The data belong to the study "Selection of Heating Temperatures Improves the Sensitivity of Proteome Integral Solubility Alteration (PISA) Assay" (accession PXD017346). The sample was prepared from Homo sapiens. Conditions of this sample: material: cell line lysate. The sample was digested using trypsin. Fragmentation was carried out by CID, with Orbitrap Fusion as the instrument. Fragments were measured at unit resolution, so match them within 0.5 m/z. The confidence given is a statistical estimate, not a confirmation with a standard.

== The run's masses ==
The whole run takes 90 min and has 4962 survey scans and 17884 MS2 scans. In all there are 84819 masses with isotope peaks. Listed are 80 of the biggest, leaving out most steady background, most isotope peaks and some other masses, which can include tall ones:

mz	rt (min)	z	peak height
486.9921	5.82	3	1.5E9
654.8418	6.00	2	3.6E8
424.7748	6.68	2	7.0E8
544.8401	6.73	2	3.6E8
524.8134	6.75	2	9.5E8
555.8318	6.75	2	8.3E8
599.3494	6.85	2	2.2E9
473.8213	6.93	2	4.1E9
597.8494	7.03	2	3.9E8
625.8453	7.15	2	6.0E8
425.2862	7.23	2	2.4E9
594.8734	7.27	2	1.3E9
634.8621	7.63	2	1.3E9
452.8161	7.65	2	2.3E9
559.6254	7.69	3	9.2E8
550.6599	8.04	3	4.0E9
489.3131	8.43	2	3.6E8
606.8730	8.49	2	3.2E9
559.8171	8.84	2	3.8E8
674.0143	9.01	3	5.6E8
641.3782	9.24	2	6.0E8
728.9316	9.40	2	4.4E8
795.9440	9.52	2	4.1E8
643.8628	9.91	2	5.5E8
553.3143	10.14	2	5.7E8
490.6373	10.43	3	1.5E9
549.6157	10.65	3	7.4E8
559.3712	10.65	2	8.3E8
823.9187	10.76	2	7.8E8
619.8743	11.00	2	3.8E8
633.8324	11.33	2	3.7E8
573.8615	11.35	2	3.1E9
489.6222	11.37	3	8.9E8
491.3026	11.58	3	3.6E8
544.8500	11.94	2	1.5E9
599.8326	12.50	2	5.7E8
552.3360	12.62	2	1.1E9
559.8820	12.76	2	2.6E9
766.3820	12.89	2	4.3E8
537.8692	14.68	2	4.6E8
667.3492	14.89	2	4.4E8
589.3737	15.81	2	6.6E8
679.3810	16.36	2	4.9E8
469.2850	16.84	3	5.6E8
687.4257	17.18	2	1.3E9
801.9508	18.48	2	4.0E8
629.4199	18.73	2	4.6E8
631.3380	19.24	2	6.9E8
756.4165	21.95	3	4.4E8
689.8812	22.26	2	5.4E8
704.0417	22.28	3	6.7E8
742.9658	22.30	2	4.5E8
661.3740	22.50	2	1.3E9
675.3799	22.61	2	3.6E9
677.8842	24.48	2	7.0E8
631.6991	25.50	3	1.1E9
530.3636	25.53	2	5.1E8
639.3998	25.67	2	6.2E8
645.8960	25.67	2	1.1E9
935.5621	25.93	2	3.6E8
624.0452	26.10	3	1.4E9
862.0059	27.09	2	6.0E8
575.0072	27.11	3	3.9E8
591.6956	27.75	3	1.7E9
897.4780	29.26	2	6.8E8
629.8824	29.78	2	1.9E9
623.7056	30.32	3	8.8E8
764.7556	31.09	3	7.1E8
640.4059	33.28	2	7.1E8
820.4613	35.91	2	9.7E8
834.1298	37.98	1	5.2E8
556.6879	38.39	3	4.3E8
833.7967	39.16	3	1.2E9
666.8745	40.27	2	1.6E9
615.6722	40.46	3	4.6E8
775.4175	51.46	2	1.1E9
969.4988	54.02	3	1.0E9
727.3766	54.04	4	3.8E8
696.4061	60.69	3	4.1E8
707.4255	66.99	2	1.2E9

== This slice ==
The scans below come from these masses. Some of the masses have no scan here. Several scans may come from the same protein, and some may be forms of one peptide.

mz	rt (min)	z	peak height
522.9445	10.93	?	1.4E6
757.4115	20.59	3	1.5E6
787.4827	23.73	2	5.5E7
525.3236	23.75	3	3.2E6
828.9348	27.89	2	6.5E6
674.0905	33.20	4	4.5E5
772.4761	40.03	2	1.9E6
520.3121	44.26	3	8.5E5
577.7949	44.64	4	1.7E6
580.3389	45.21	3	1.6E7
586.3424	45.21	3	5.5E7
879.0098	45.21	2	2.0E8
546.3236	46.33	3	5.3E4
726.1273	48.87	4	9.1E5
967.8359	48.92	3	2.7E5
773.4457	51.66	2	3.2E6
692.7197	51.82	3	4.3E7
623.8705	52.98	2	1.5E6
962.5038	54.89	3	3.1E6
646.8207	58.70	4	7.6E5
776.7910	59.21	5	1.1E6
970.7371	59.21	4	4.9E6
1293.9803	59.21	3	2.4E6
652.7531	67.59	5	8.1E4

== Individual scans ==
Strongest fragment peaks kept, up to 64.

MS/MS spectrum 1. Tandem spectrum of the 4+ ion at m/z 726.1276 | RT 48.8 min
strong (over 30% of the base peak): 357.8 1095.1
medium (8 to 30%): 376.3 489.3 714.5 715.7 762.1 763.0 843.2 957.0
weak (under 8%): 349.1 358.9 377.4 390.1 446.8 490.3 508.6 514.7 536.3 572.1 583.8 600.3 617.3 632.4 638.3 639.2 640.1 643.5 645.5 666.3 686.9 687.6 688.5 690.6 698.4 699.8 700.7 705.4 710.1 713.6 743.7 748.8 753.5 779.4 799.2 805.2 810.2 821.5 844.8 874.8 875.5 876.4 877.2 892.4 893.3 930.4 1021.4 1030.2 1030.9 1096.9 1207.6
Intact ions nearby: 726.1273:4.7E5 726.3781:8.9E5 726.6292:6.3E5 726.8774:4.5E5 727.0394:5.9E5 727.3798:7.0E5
Fragment assignments: 357.8 y4++, 714.5 y4, 957.0 b14++, 762.1 b11++, 843.2 y5, 376.3 y1, 715.7 y4 M+1, 489.3 y2, 1030.2 b15++, 874.8 b13++, 690.6 y9++, 490.3 y2 M+1, 377.4 y1 M+1
Peptide call: [+229.1629]-DIAEPHIPC[+57.0215]LM[+15.9949]PEYFEPQIK[+229.1629]
P(correct): 99%
From: Small ribosomal subunit protein mS39 (PTCD3, Q96EY7)

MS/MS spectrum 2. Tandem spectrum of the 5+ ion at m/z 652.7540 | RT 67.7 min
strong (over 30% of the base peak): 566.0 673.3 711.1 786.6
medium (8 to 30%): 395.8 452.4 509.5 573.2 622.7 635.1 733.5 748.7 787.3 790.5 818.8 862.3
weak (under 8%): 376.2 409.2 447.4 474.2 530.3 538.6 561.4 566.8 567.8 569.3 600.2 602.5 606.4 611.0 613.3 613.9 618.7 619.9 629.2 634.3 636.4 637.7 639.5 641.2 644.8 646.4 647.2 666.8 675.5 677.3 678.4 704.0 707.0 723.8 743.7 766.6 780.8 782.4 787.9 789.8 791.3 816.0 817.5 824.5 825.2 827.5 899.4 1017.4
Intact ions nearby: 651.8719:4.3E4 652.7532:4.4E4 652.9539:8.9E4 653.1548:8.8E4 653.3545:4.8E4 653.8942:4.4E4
Fragment assignments: 786.6 b17+++, 622.7 y9++, 452.4 y6++, 733.5 b4, 395.8 y5++, 573.2 y3-NH3, 790.5 y5, 677.3 y4, 376.2 y1
Peptide call: [+229.1629]-M[+15.9949]VTRHVTRHEHEAWPEDLISLTK[+229.1629]
P(correct): 60%
Other contenders: something unlisted (40%)
From: NBAS subunit of NRZ tethering complex (NBAS, A2RRP1), if the peptide is right

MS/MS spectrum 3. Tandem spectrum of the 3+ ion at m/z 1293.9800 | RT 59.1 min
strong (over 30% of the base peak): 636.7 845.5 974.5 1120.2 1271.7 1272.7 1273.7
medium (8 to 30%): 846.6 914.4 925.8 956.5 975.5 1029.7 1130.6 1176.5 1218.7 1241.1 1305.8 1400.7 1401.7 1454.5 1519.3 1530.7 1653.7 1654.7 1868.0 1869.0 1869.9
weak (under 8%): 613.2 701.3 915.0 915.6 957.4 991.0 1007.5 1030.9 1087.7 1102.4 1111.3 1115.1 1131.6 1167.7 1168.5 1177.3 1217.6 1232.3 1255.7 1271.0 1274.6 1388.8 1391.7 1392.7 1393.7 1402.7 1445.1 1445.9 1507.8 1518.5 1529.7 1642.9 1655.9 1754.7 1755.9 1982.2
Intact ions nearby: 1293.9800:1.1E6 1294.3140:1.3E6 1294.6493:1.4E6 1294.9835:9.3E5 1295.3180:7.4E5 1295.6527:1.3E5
Fragment assignments: 1271.7 y9, 1272.7 y9 M+1, 845.5 y5, 636.7 y9++, 974.5 y6, 846.6 y5 M+1, 975.5 y6 M+1, 1241.1 b20++, 1400.7 y10, 1401.7 y10 M+1, 1868.0 b15, 914.4 b6, 1130.6 b8, 925.8 b15-H2O++, 1176.5 b19++, 1654.7 b13 M+1, 1653.7 b13, 1029.7 b7, 956.5 y6-H2O, 1217.6 b9, 1755.9 b14 M+1, 1087.7 y7, 1391.7 b11, 1754.7 b14, 1529.7 y11, 1518.5 b25++, 1131.6 b8 M+1, 1642.9 y12, 957.4 y6-H2O M+1, 991.0 b16++
Peptide call: [+229.1629]-ETINNLDTSSSDFTILQEIEEPSLEPENEK[+229.1629]
P(correct): 99%
From: Scaffold attachment factor B1 (SAFB, Q15424)

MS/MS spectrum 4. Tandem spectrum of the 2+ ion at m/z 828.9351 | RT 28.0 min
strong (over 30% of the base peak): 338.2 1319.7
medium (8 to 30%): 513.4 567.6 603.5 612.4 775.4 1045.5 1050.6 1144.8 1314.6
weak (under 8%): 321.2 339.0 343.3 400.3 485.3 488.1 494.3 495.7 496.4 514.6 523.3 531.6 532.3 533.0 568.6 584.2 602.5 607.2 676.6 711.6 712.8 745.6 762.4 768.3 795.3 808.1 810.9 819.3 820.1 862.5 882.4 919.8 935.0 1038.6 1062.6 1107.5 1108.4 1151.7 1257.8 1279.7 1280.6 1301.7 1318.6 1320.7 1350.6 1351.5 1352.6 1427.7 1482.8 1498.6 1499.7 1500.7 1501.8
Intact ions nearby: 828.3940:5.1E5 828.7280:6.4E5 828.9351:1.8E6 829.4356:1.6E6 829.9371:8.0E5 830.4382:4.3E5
Fragment assignments: 1319.7 b11, 338.2 y2, 1314.6 y12, 1045.5 y9, 612.4 b4, 513.4 b3, 1050.6 b8, 775.4 b5, 1320.7 b11 M+1, 1107.5 b9, 820.1 precursor-H2O++, 882.4 y8, 400.3 b2, 532.3 y4-H2O, 862.5 b6, 343.3 b1, 321.2 y2-NH3, 795.3 y7, 1257.8 y11, 485.3 a3, 607.2 y5, 523.3 y9++, 1301.7 b11-H2O, 1108.4 b9 M+1, 1482.8 b12
Peptide call: [+229.1629]-IGLVYSGMGPDYR
P(correct): 99%
From: Proteasome subunit alpha type-2 (PSMA2, P25787)

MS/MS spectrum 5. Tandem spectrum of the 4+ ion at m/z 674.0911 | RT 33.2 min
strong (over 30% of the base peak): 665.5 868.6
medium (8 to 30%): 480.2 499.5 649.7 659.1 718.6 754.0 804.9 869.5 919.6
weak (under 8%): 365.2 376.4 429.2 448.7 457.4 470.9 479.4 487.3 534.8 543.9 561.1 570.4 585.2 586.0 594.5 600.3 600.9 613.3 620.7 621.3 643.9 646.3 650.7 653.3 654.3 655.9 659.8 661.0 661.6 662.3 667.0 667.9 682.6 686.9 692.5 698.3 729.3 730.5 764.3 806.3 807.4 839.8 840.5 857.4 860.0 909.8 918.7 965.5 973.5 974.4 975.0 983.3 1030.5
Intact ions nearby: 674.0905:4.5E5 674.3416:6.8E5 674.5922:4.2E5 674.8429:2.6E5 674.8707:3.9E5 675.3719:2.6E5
Fragment assignments: 665.5 b12++, 868.6 y16++, 804.9 y14++, 649.7 y18-H2O+++, 754.0 y13++, 718.6 y12++, 600.3 b4, 729.3 b5, 487.3 b3, 857.4 b6
Peptide call: [+229.1629]-SGILEQTGATAAVLQSDTMDHYR
P(correct): 90%
From: Acidic fibroblast growth factor intracellular-binding protein (FIBP, O43427)

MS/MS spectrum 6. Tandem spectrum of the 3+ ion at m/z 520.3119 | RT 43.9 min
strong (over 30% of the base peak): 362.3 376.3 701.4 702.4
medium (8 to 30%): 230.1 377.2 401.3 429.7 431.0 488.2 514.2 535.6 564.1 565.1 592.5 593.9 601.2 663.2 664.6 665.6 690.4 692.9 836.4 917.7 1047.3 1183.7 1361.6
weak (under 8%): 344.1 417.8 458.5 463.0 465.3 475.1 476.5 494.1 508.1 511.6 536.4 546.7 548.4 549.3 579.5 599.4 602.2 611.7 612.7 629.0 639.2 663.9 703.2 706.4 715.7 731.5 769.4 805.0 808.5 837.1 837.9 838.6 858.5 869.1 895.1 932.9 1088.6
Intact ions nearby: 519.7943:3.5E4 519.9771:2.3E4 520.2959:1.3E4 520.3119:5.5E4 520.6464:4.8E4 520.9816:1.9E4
Fragment assignments: 701.4 y4, 702.4 y4 M+1, 376.3 y1, 592.5 b8++, 565.1 y7++, 690.4 b4-NH3, 429.7 b5++, 1183.7 b8, 417.8 y5-H2O++, 344.1 b1, 858.5 b5
Peptide call: [+229.1629]-NSYLEVLLK[+229.1629] with a sodium ion in place of a proton (+21.982 Da); the site is not settled
P(correct): 90%
From: Protein disulfide-isomerase A6 (PDIA6, Q15084)

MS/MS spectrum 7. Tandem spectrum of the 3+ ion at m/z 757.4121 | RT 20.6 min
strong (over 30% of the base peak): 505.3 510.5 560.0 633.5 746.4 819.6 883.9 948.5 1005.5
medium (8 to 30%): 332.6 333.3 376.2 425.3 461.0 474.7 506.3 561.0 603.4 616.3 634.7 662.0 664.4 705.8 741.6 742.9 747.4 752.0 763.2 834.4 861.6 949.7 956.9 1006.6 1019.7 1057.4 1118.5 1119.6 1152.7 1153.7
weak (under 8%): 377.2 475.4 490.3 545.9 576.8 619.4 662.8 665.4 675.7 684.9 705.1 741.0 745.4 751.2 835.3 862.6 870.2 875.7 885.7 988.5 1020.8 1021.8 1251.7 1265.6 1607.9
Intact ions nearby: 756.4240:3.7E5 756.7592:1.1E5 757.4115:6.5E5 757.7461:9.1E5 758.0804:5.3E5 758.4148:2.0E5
Fragment assignments: 633.5 y3 or b9++, 510.5 b7++, 560.0 b8++, 948.5 y6 or b6, 883.9 b14++, 746.4 y4, 819.6 b13++, 505.3 y2, 1005.5 y7, 1152.7 y8, 763.2 b12++, 662.0 b10++ or y10++, 376.2 y1, 1118.5 b8, 1153.7 y8 M+1, 332.6 b3++, 664.4 b3, 861.6 y5 or y14++, 1006.6 y7 M+1, 474.7 b6++ or y6++, 1019.7 b7, 1119.6 b8 M+1, 747.4 y4 M+1, 616.3 y3-NH3, 705.8 b11++, 425.3 b5++, 506.3 y2 M+1, 1020.8 b7 M+1, 988.5 y7-NH3, 1265.6 b9, 665.4 b3 M+1, 576.8 y8++, 377.2 y1 M+1, 1251.7 y9
Peptide call: [+229.1629]-RYDGQVAVFGSDLQEK[+229.1629]
P(correct): 99%
From: Ubiquitin-like modifier-activating enzyme 1 (UBA1, P22314)

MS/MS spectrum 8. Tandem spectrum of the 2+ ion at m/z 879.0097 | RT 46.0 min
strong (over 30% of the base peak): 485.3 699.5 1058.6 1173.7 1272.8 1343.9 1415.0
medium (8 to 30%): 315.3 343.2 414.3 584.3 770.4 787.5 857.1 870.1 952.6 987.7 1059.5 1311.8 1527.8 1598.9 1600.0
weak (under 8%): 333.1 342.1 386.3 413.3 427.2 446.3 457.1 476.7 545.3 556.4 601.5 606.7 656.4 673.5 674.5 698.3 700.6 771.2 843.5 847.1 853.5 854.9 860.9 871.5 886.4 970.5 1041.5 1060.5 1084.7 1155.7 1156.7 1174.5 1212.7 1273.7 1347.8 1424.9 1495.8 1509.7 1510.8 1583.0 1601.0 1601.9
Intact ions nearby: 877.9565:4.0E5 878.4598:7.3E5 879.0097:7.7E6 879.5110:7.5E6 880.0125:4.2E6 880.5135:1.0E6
Fragment assignments: 1058.6 y10, 699.5 b5, 1173.7 y11, 1415.0 y14, 1343.9 y13, 485.3 b3, 1272.8 y12, 414.3 b2, 870.1 precursor-H2O++, 584.3 b4, 343.2 b1, 987.7 y9, 770.4 b6 or y7-NH3, 1059.5 y10 M+1, 787.5 y7, 1311.8 b11, 952.6 b8-H2O, 315.3 a1 or y3-H2O, 1084.7 b9, 1212.7 b10, 871.5 b7, 1174.5 y11 M+1, 1424.9 b12, 886.4 y8, 853.5 b7-H2O, 656.4 y6-NH3, 673.5 y6, 1583.0 b14, 446.3 y4, 545.3 y5, 386.3 a2, 1495.8 b13, 556.4 a4, 1273.7 y12 M+1, 1041.5 y10-NH3, 700.6 b5 M+1, 1156.7 y11-NH3, 674.5 y6 M+1, 1155.7 y11-H2O, 843.5 a7, 333.1 y3
Peptide call: [+229.1629]-LAAVDATVNQVLASR
P(correct): 99%
From: Protein disulfide-isomerase A6 (PDIA6, Q15084)

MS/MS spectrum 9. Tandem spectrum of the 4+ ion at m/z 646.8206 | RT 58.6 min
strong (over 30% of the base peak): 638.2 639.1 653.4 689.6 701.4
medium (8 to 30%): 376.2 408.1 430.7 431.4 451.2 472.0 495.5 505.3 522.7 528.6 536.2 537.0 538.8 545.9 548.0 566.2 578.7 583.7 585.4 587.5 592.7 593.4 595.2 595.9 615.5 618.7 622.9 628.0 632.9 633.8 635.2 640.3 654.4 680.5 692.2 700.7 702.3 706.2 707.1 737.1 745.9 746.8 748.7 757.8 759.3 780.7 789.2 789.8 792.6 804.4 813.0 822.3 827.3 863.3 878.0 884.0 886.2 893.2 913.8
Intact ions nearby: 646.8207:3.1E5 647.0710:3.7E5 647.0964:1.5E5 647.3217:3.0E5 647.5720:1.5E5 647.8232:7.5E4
Fragment assignments: 689.6 y11++, 653.4 y5, 745.9 y12++, 566.2 y4, 654.4 y5 M+1, 792.6 b12++, 451.2 y3
Peptide call: [+229.1629]-VLGPYTFSIC[+57.0215]DTSNFSDYIR
P(correct): 90%
From: Ubiquitin-like modifier-activating enzyme 1 (UBA1, P22314)

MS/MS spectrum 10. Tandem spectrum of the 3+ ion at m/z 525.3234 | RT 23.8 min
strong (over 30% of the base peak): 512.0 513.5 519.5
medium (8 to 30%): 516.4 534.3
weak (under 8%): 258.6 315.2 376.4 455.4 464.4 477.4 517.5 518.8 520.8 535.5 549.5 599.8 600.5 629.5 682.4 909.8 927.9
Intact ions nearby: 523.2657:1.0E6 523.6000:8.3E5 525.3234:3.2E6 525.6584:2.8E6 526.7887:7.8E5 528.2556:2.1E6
Fragment assignments: 519.5 precursor-H2O+++, 516.4 y3-H2O, 534.3 y3, 464.4 b7++, 520.8 b8++, 549.5 b9++, 455.4 b7-H2O++, 599.8 b10++, 477.4 y2, 535.5 y3 M+1, 629.5 y4-H2O, 682.4 b4, 517.5 y3-H2O M+1
Peptide call: [+229.1629]-PLLESGTLGTK[+229.1629]
P(correct): 99%
From: Ubiquitin-like modifier-activating enzyme 1 (UBA1, P22314)

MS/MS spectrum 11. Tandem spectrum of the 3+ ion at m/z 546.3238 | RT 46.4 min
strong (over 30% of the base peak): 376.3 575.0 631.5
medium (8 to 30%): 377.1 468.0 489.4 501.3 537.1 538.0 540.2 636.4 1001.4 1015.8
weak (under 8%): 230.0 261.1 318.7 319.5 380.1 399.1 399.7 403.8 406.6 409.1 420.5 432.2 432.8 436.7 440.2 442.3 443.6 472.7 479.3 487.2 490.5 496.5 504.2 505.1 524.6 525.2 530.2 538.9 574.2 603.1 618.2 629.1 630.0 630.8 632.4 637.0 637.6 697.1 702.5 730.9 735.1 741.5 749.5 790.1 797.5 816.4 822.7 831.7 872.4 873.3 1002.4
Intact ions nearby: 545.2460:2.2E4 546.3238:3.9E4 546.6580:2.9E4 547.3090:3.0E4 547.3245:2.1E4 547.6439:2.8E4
Fragment assignments: 631.5 b9++, 575.0 b8++, 376.3 y1, 489.4 y2, 1001.4 b7, 636.4 y3, 540.2 precursor-H2O+++, 501.3 b7++, 377.1 y1 M+1, 1002.4 b7 M+1, 490.5 y2 M+1, 702.5 b4
Peptide call: [+229.1629]-EELTLGEFLK[+229.1629]
P(correct): 99%
From: Baculoviral IAP repeat-containing protein 5 (BIRC5, O15392)

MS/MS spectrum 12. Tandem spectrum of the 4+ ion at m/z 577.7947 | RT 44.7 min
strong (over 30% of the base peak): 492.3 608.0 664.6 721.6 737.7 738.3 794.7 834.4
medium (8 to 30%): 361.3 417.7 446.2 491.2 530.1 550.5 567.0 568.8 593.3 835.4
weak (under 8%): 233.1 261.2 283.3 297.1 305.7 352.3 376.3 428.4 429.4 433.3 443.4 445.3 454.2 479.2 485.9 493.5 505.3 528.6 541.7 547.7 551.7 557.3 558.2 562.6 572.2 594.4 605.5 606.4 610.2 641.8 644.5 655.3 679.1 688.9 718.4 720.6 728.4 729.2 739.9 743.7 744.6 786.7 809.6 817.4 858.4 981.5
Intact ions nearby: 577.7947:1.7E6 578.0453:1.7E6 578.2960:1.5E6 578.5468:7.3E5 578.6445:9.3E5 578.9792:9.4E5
Fragment assignments: 664.6 y11++, 738.3 y12++, 794.7 y13++, 608.0 y10++, 492.3 y12+++, 834.4 b5, 593.3 b3, 530.1 y13+++, 567.0 y14-H2O+++ or y14-NH3+++, 491.2 b6++, 417.7 b5++, 835.4 b5 M+1, 550.5 y9++, 446.2 b2, 981.5 b6, 594.4 b3 M+1, 485.9 y8++, 858.4 y14++, 817.4 b5-NH3, 454.2 y4
Peptide call: [+229.1629]-ESFQIFLDELHEHGQLH
P(correct): 99%
From: Pre-mRNA-processing factor 40 homolog A (PRPF40A, O75400)

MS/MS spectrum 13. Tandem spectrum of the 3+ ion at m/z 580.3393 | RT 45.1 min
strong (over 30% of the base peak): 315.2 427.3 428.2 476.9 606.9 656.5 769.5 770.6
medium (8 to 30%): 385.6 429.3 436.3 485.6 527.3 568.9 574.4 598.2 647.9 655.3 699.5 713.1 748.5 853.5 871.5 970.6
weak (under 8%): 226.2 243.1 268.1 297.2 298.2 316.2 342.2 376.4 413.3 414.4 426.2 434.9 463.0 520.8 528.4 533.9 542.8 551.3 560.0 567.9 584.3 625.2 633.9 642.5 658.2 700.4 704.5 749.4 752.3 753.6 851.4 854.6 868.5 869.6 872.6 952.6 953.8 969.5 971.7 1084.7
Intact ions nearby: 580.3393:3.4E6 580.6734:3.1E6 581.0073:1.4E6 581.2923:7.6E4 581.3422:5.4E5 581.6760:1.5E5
Compared with scan 8, the neutral mass is about 18.01 Da lighter. Recurring here: scan 8's b4, b5, b7 and b9. Moved by the same mass: that scan's y3 to 315.2, y4 to 428.2, y5 to 527.3, y6 to 655.3, y7 to 769.5.
Fragment assignments: 656.5 b11++, 428.2 y4, 769.5 y7, 606.9 b10++, 315.2 y3, 427.3 b7-H2O++, 770.6 y7 M+1, 713.1 b12++, 647.9 b11-H2O++ or b11-NH3++, 527.3 y5, 485.6 y9++ or b8++, 748.5 b13++, 853.5 b7-H2O, 436.3 b7++, 385.6 y7++, 970.6 b8, 871.5 b7, 574.4 precursor-H2O+++, 655.3 y6, 699.5 b5, 429.3 y4 M+1, 868.5 y8, 226.2 y2-H2O, 584.3 b4, 854.6 b7-H2O M+1, 434.9 y8++, 542.8 b9++, 528.4 y5 M+1, 971.7 b8 M+1, 533.9 b9-H2O++, 872.6 b7 M+1, 520.8 y10++, 298.2 y3-NH3, 969.5 y9, 297.2 y3-H2O, 700.4 b5 M+1, 869.6 y8 M+1, 1084.7 b9
Peptide call: [+229.1629]-LAAVDATVNQVLAS[-18.0106]R
P(correct): 90%
From: Protein disulfide-isomerase A6 (PDIA6, Q15084)

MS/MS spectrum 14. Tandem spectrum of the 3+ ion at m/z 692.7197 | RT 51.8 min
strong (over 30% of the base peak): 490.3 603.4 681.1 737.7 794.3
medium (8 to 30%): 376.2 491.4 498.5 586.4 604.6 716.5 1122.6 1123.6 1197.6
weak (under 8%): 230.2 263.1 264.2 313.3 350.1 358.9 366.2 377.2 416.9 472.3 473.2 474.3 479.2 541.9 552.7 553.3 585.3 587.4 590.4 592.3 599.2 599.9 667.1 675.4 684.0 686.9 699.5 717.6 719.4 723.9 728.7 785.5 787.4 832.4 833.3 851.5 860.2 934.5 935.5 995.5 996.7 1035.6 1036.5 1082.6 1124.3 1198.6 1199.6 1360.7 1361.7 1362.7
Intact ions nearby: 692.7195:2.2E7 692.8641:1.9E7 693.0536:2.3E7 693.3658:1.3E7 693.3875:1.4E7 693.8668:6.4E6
Fragment assignments: 737.7 b10++, 794.3 b11++, 681.1 b9++, 490.3 y2, 603.4 y3, 491.4 y2 M+1, 376.2 y1, 498.5 b6++, 1197.6 b8, 586.4 y3-NH3, 716.5 y4, 473.2 y2-NH3, 686.9 precursor-H2O+++, 1198.6 b8 M+1, 832.4 b5, 995.5 b6, 1360.7 b9, 1361.7 b9 M+1, 996.7 b6 M+1, 833.3 b5 M+1, 719.4 b4, 590.4 b8-H2O++, 717.6 y4 M+1, 699.5 y4-NH3, 585.3 y3-H2O, 377.2 y1 M+1, 1082.6 b7, 474.3 y2-NH3 M+1, 587.4 y3-NH3 M+1
Peptide call: [+229.1629]-EFVNLYSDYILNK[+229.1629]
P(correct): 99%
From: Ubiquitin-protein ligase E3A (UBE3A, Q05086)

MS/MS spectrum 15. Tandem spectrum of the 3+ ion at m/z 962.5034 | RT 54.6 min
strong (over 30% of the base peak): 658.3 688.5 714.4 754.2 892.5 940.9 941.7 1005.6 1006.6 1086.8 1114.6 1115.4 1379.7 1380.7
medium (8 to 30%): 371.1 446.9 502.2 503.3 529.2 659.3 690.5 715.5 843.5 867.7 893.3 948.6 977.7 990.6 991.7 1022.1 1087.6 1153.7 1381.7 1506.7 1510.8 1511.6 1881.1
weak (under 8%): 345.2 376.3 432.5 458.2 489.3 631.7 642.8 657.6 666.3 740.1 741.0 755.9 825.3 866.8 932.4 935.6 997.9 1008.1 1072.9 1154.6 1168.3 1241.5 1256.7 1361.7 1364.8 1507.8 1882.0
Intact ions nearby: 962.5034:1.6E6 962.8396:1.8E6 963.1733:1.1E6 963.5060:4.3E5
Compared with scan 1, the neutral mass is about 15.99 Da lighter. Shared peaks include scan 1's y1, y2, y4, y5 and y9++. Shifted by that mass, divided by the ion's charge: scan 1's b11++ to 754.2, b13++ to 866.8, b14++ to 948.6, b15++ to 1022.1.
Fragment assignments: 1379.7 y9, 1005.6 b7, 754.2 b11++, 1086.8 b16++, 714.4 y4, 658.3 b4, 940.9 y13++, 1380.7 y9 M+1, 1006.6 b7 M+1, 1114.6 y16++, 892.5 b6 or y12++, 688.5 b10++, 446.9 b6++, 715.5 y4 M+1, 1881.1 y13, 1510.8 y10, 1506.7 b11, 659.3 b4 M+1, 1022.1 b15++, 529.2 b3, 990.6 y6, 948.6 b14++, 690.5 y9++, 991.7 y6 M+1, 1153.7 y7, 843.5 y5, 1511.6 y10 M+1, 1882.0 y13 M+1, 866.8 b13++, 631.7 b9++, 376.3 y1, 1507.8 b11 M+1, 1361.7 y9-H2O, 489.3 y2, 755.9 y10++, 458.2 b2, 1154.6 y7 M+1, 345.2 b1
Peptide call: [+229.1629]-DIAEPHIPC[+57.0215]LMPEYFEPQIK[+229.1629]
P(correct): 99%
From: Small ribosomal subunit protein mS39 (PTCD3, Q96EY7)

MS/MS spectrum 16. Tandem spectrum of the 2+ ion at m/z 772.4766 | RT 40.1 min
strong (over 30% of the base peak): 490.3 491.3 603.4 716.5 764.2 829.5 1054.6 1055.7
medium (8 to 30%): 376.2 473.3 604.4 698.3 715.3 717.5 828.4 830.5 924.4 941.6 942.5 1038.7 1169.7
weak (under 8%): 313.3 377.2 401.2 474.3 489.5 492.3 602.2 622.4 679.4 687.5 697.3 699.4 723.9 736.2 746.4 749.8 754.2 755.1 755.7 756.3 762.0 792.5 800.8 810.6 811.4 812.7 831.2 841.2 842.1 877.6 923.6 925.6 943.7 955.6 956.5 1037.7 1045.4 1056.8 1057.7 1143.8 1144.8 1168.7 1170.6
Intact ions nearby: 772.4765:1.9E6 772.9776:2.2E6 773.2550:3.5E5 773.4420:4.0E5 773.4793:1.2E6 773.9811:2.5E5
Fragment assignments: 490.3 y2, 1054.6 b10, 491.3 y2 M+1, 829.5 y5, 716.5 y4, 603.4 y3, 942.5 y6, 830.5 y5 M+1, 715.3 b7, 941.6 b9, 717.5 y4 M+1, 376.2 y1, 698.3 b7-NH3 or y4-H2O, 1038.7 y7-H2O, 828.4 b8, 473.3 y2-NH3, 924.4 b9-NH3, 1037.7 b10-NH3, 943.7 y6 M+1, 923.6 b9-H2O, 1143.8 y8, 377.2 y1 M+1, 811.4 b8-NH3, 1168.7 b11, 474.3 y2-NH3 M+1, 697.3 b7-H2O, 401.2 b4
Peptide call: AVMVSNILLINK[+229.1629]
P(correct): 99%
From: Guanine deaminase (GDA, Q9Y2T3)

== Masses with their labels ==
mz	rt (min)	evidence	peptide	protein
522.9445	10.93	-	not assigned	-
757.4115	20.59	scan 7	[+229.1629]-RYDGQVAVFGSDLQEK[+229.1629]	UBA1
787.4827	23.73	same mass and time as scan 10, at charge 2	[+229.1629]-PLLESGTLGTK[+229.1629]	UBA1
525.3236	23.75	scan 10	[+229.1629]-PLLESGTLGTK[+229.1629]	UBA1
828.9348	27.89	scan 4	[+229.1629]-IGLVYSGMGPDYR	PSMA2
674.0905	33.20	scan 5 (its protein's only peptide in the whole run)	[+229.1629]-SGILEQTGATAAVLQSDTMDHYR	FIBP (rests on one peptide)
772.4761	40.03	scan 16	AVMVSNILLINK[+229.1629]	GDA
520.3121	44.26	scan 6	[+229.1629]-NSYLEVLLK[+229.1629] with a sodium ion in place of a proton (+21.982 Da) (unlocalised)	PDIA6
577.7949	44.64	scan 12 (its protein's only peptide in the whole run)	[+229.1629]-ESFQIFLDELHEHGQLH	PRPF40A (rests on one peptide)
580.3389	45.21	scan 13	[+229.1629]-LAAVDATVNQVLAS[-18.0106]R	PDIA6
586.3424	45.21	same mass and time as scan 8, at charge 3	[+229.1629]-LAAVDATVNQVLASR	PDIA6
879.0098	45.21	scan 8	[+229.1629]-LAAVDATVNQVLASR	PDIA6
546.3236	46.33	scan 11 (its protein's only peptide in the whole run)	[+229.1629]-EELTLGEFLK[+229.1629]	BIRC5 (rests on one peptide)
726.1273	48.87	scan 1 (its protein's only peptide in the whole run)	[+229.1629]-DIAEPHIPC[+57.0215]LM[+15.9949]PEYFEPQIK[+229.1629]	PTCD3 (rests on one peptide)
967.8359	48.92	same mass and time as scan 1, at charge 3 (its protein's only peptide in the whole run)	[+229.1629]-DIAEPHIPC[+57.0215]LM[+15.9949]PEYFEPQIK[+229.1629]	PTCD3 (rests on one peptide)
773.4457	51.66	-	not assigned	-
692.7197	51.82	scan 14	[+229.1629]-EFVNLYSDYILNK[+229.1629]	UBE3A
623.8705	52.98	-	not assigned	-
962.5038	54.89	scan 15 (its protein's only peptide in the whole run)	[+229.1629]-DIAEPHIPC[+57.0215]LMPEYFEPQIK[+229.1629]	PTCD3 (rests on one peptide)
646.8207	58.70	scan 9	[+229.1629]-VLGPYTFSIC[+57.0215]DTSNFSDYIR	UBA1
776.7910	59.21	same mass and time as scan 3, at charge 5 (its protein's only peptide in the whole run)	[+229.1629]-ETINNLDTSSSDFTILQEIEEPSLEPENEK[+229.1629]	SAFB (rests on one peptide)
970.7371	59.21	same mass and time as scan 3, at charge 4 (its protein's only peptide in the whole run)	[+229.1629]-ETINNLDTSSSDFTILQEIEEPSLEPENEK[+229.1629]	SAFB (rests on one peptide)
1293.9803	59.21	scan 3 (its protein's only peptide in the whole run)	[+229.1629]-ETINNLDTSSSDFTILQEIEEPSLEPENEK[+229.1629]	SAFB (rests on one peptide)
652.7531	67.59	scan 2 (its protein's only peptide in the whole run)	[+229.1629]-M[+15.9949]VTRHVTRHEHEAWPEDLISLTK[+229.1629] (uncertain)	NBAS, if the peptide is right (rests on one peptide)

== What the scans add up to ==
- Scans 6, 8 and 13: 2 peptides of Protein disulfide-isomerase A6 (PDIA6, Q15084). These scans cover residues 217-231 and 314-322 of its 440 residues.
- Scans 7, 9 and 10: 3 peptides of Ubiquitin-like modifier-activating enzyme 1 (UBA1, P22314). These scans cover residues 269-288, 450-465 and 594-604 of its 1058 residues.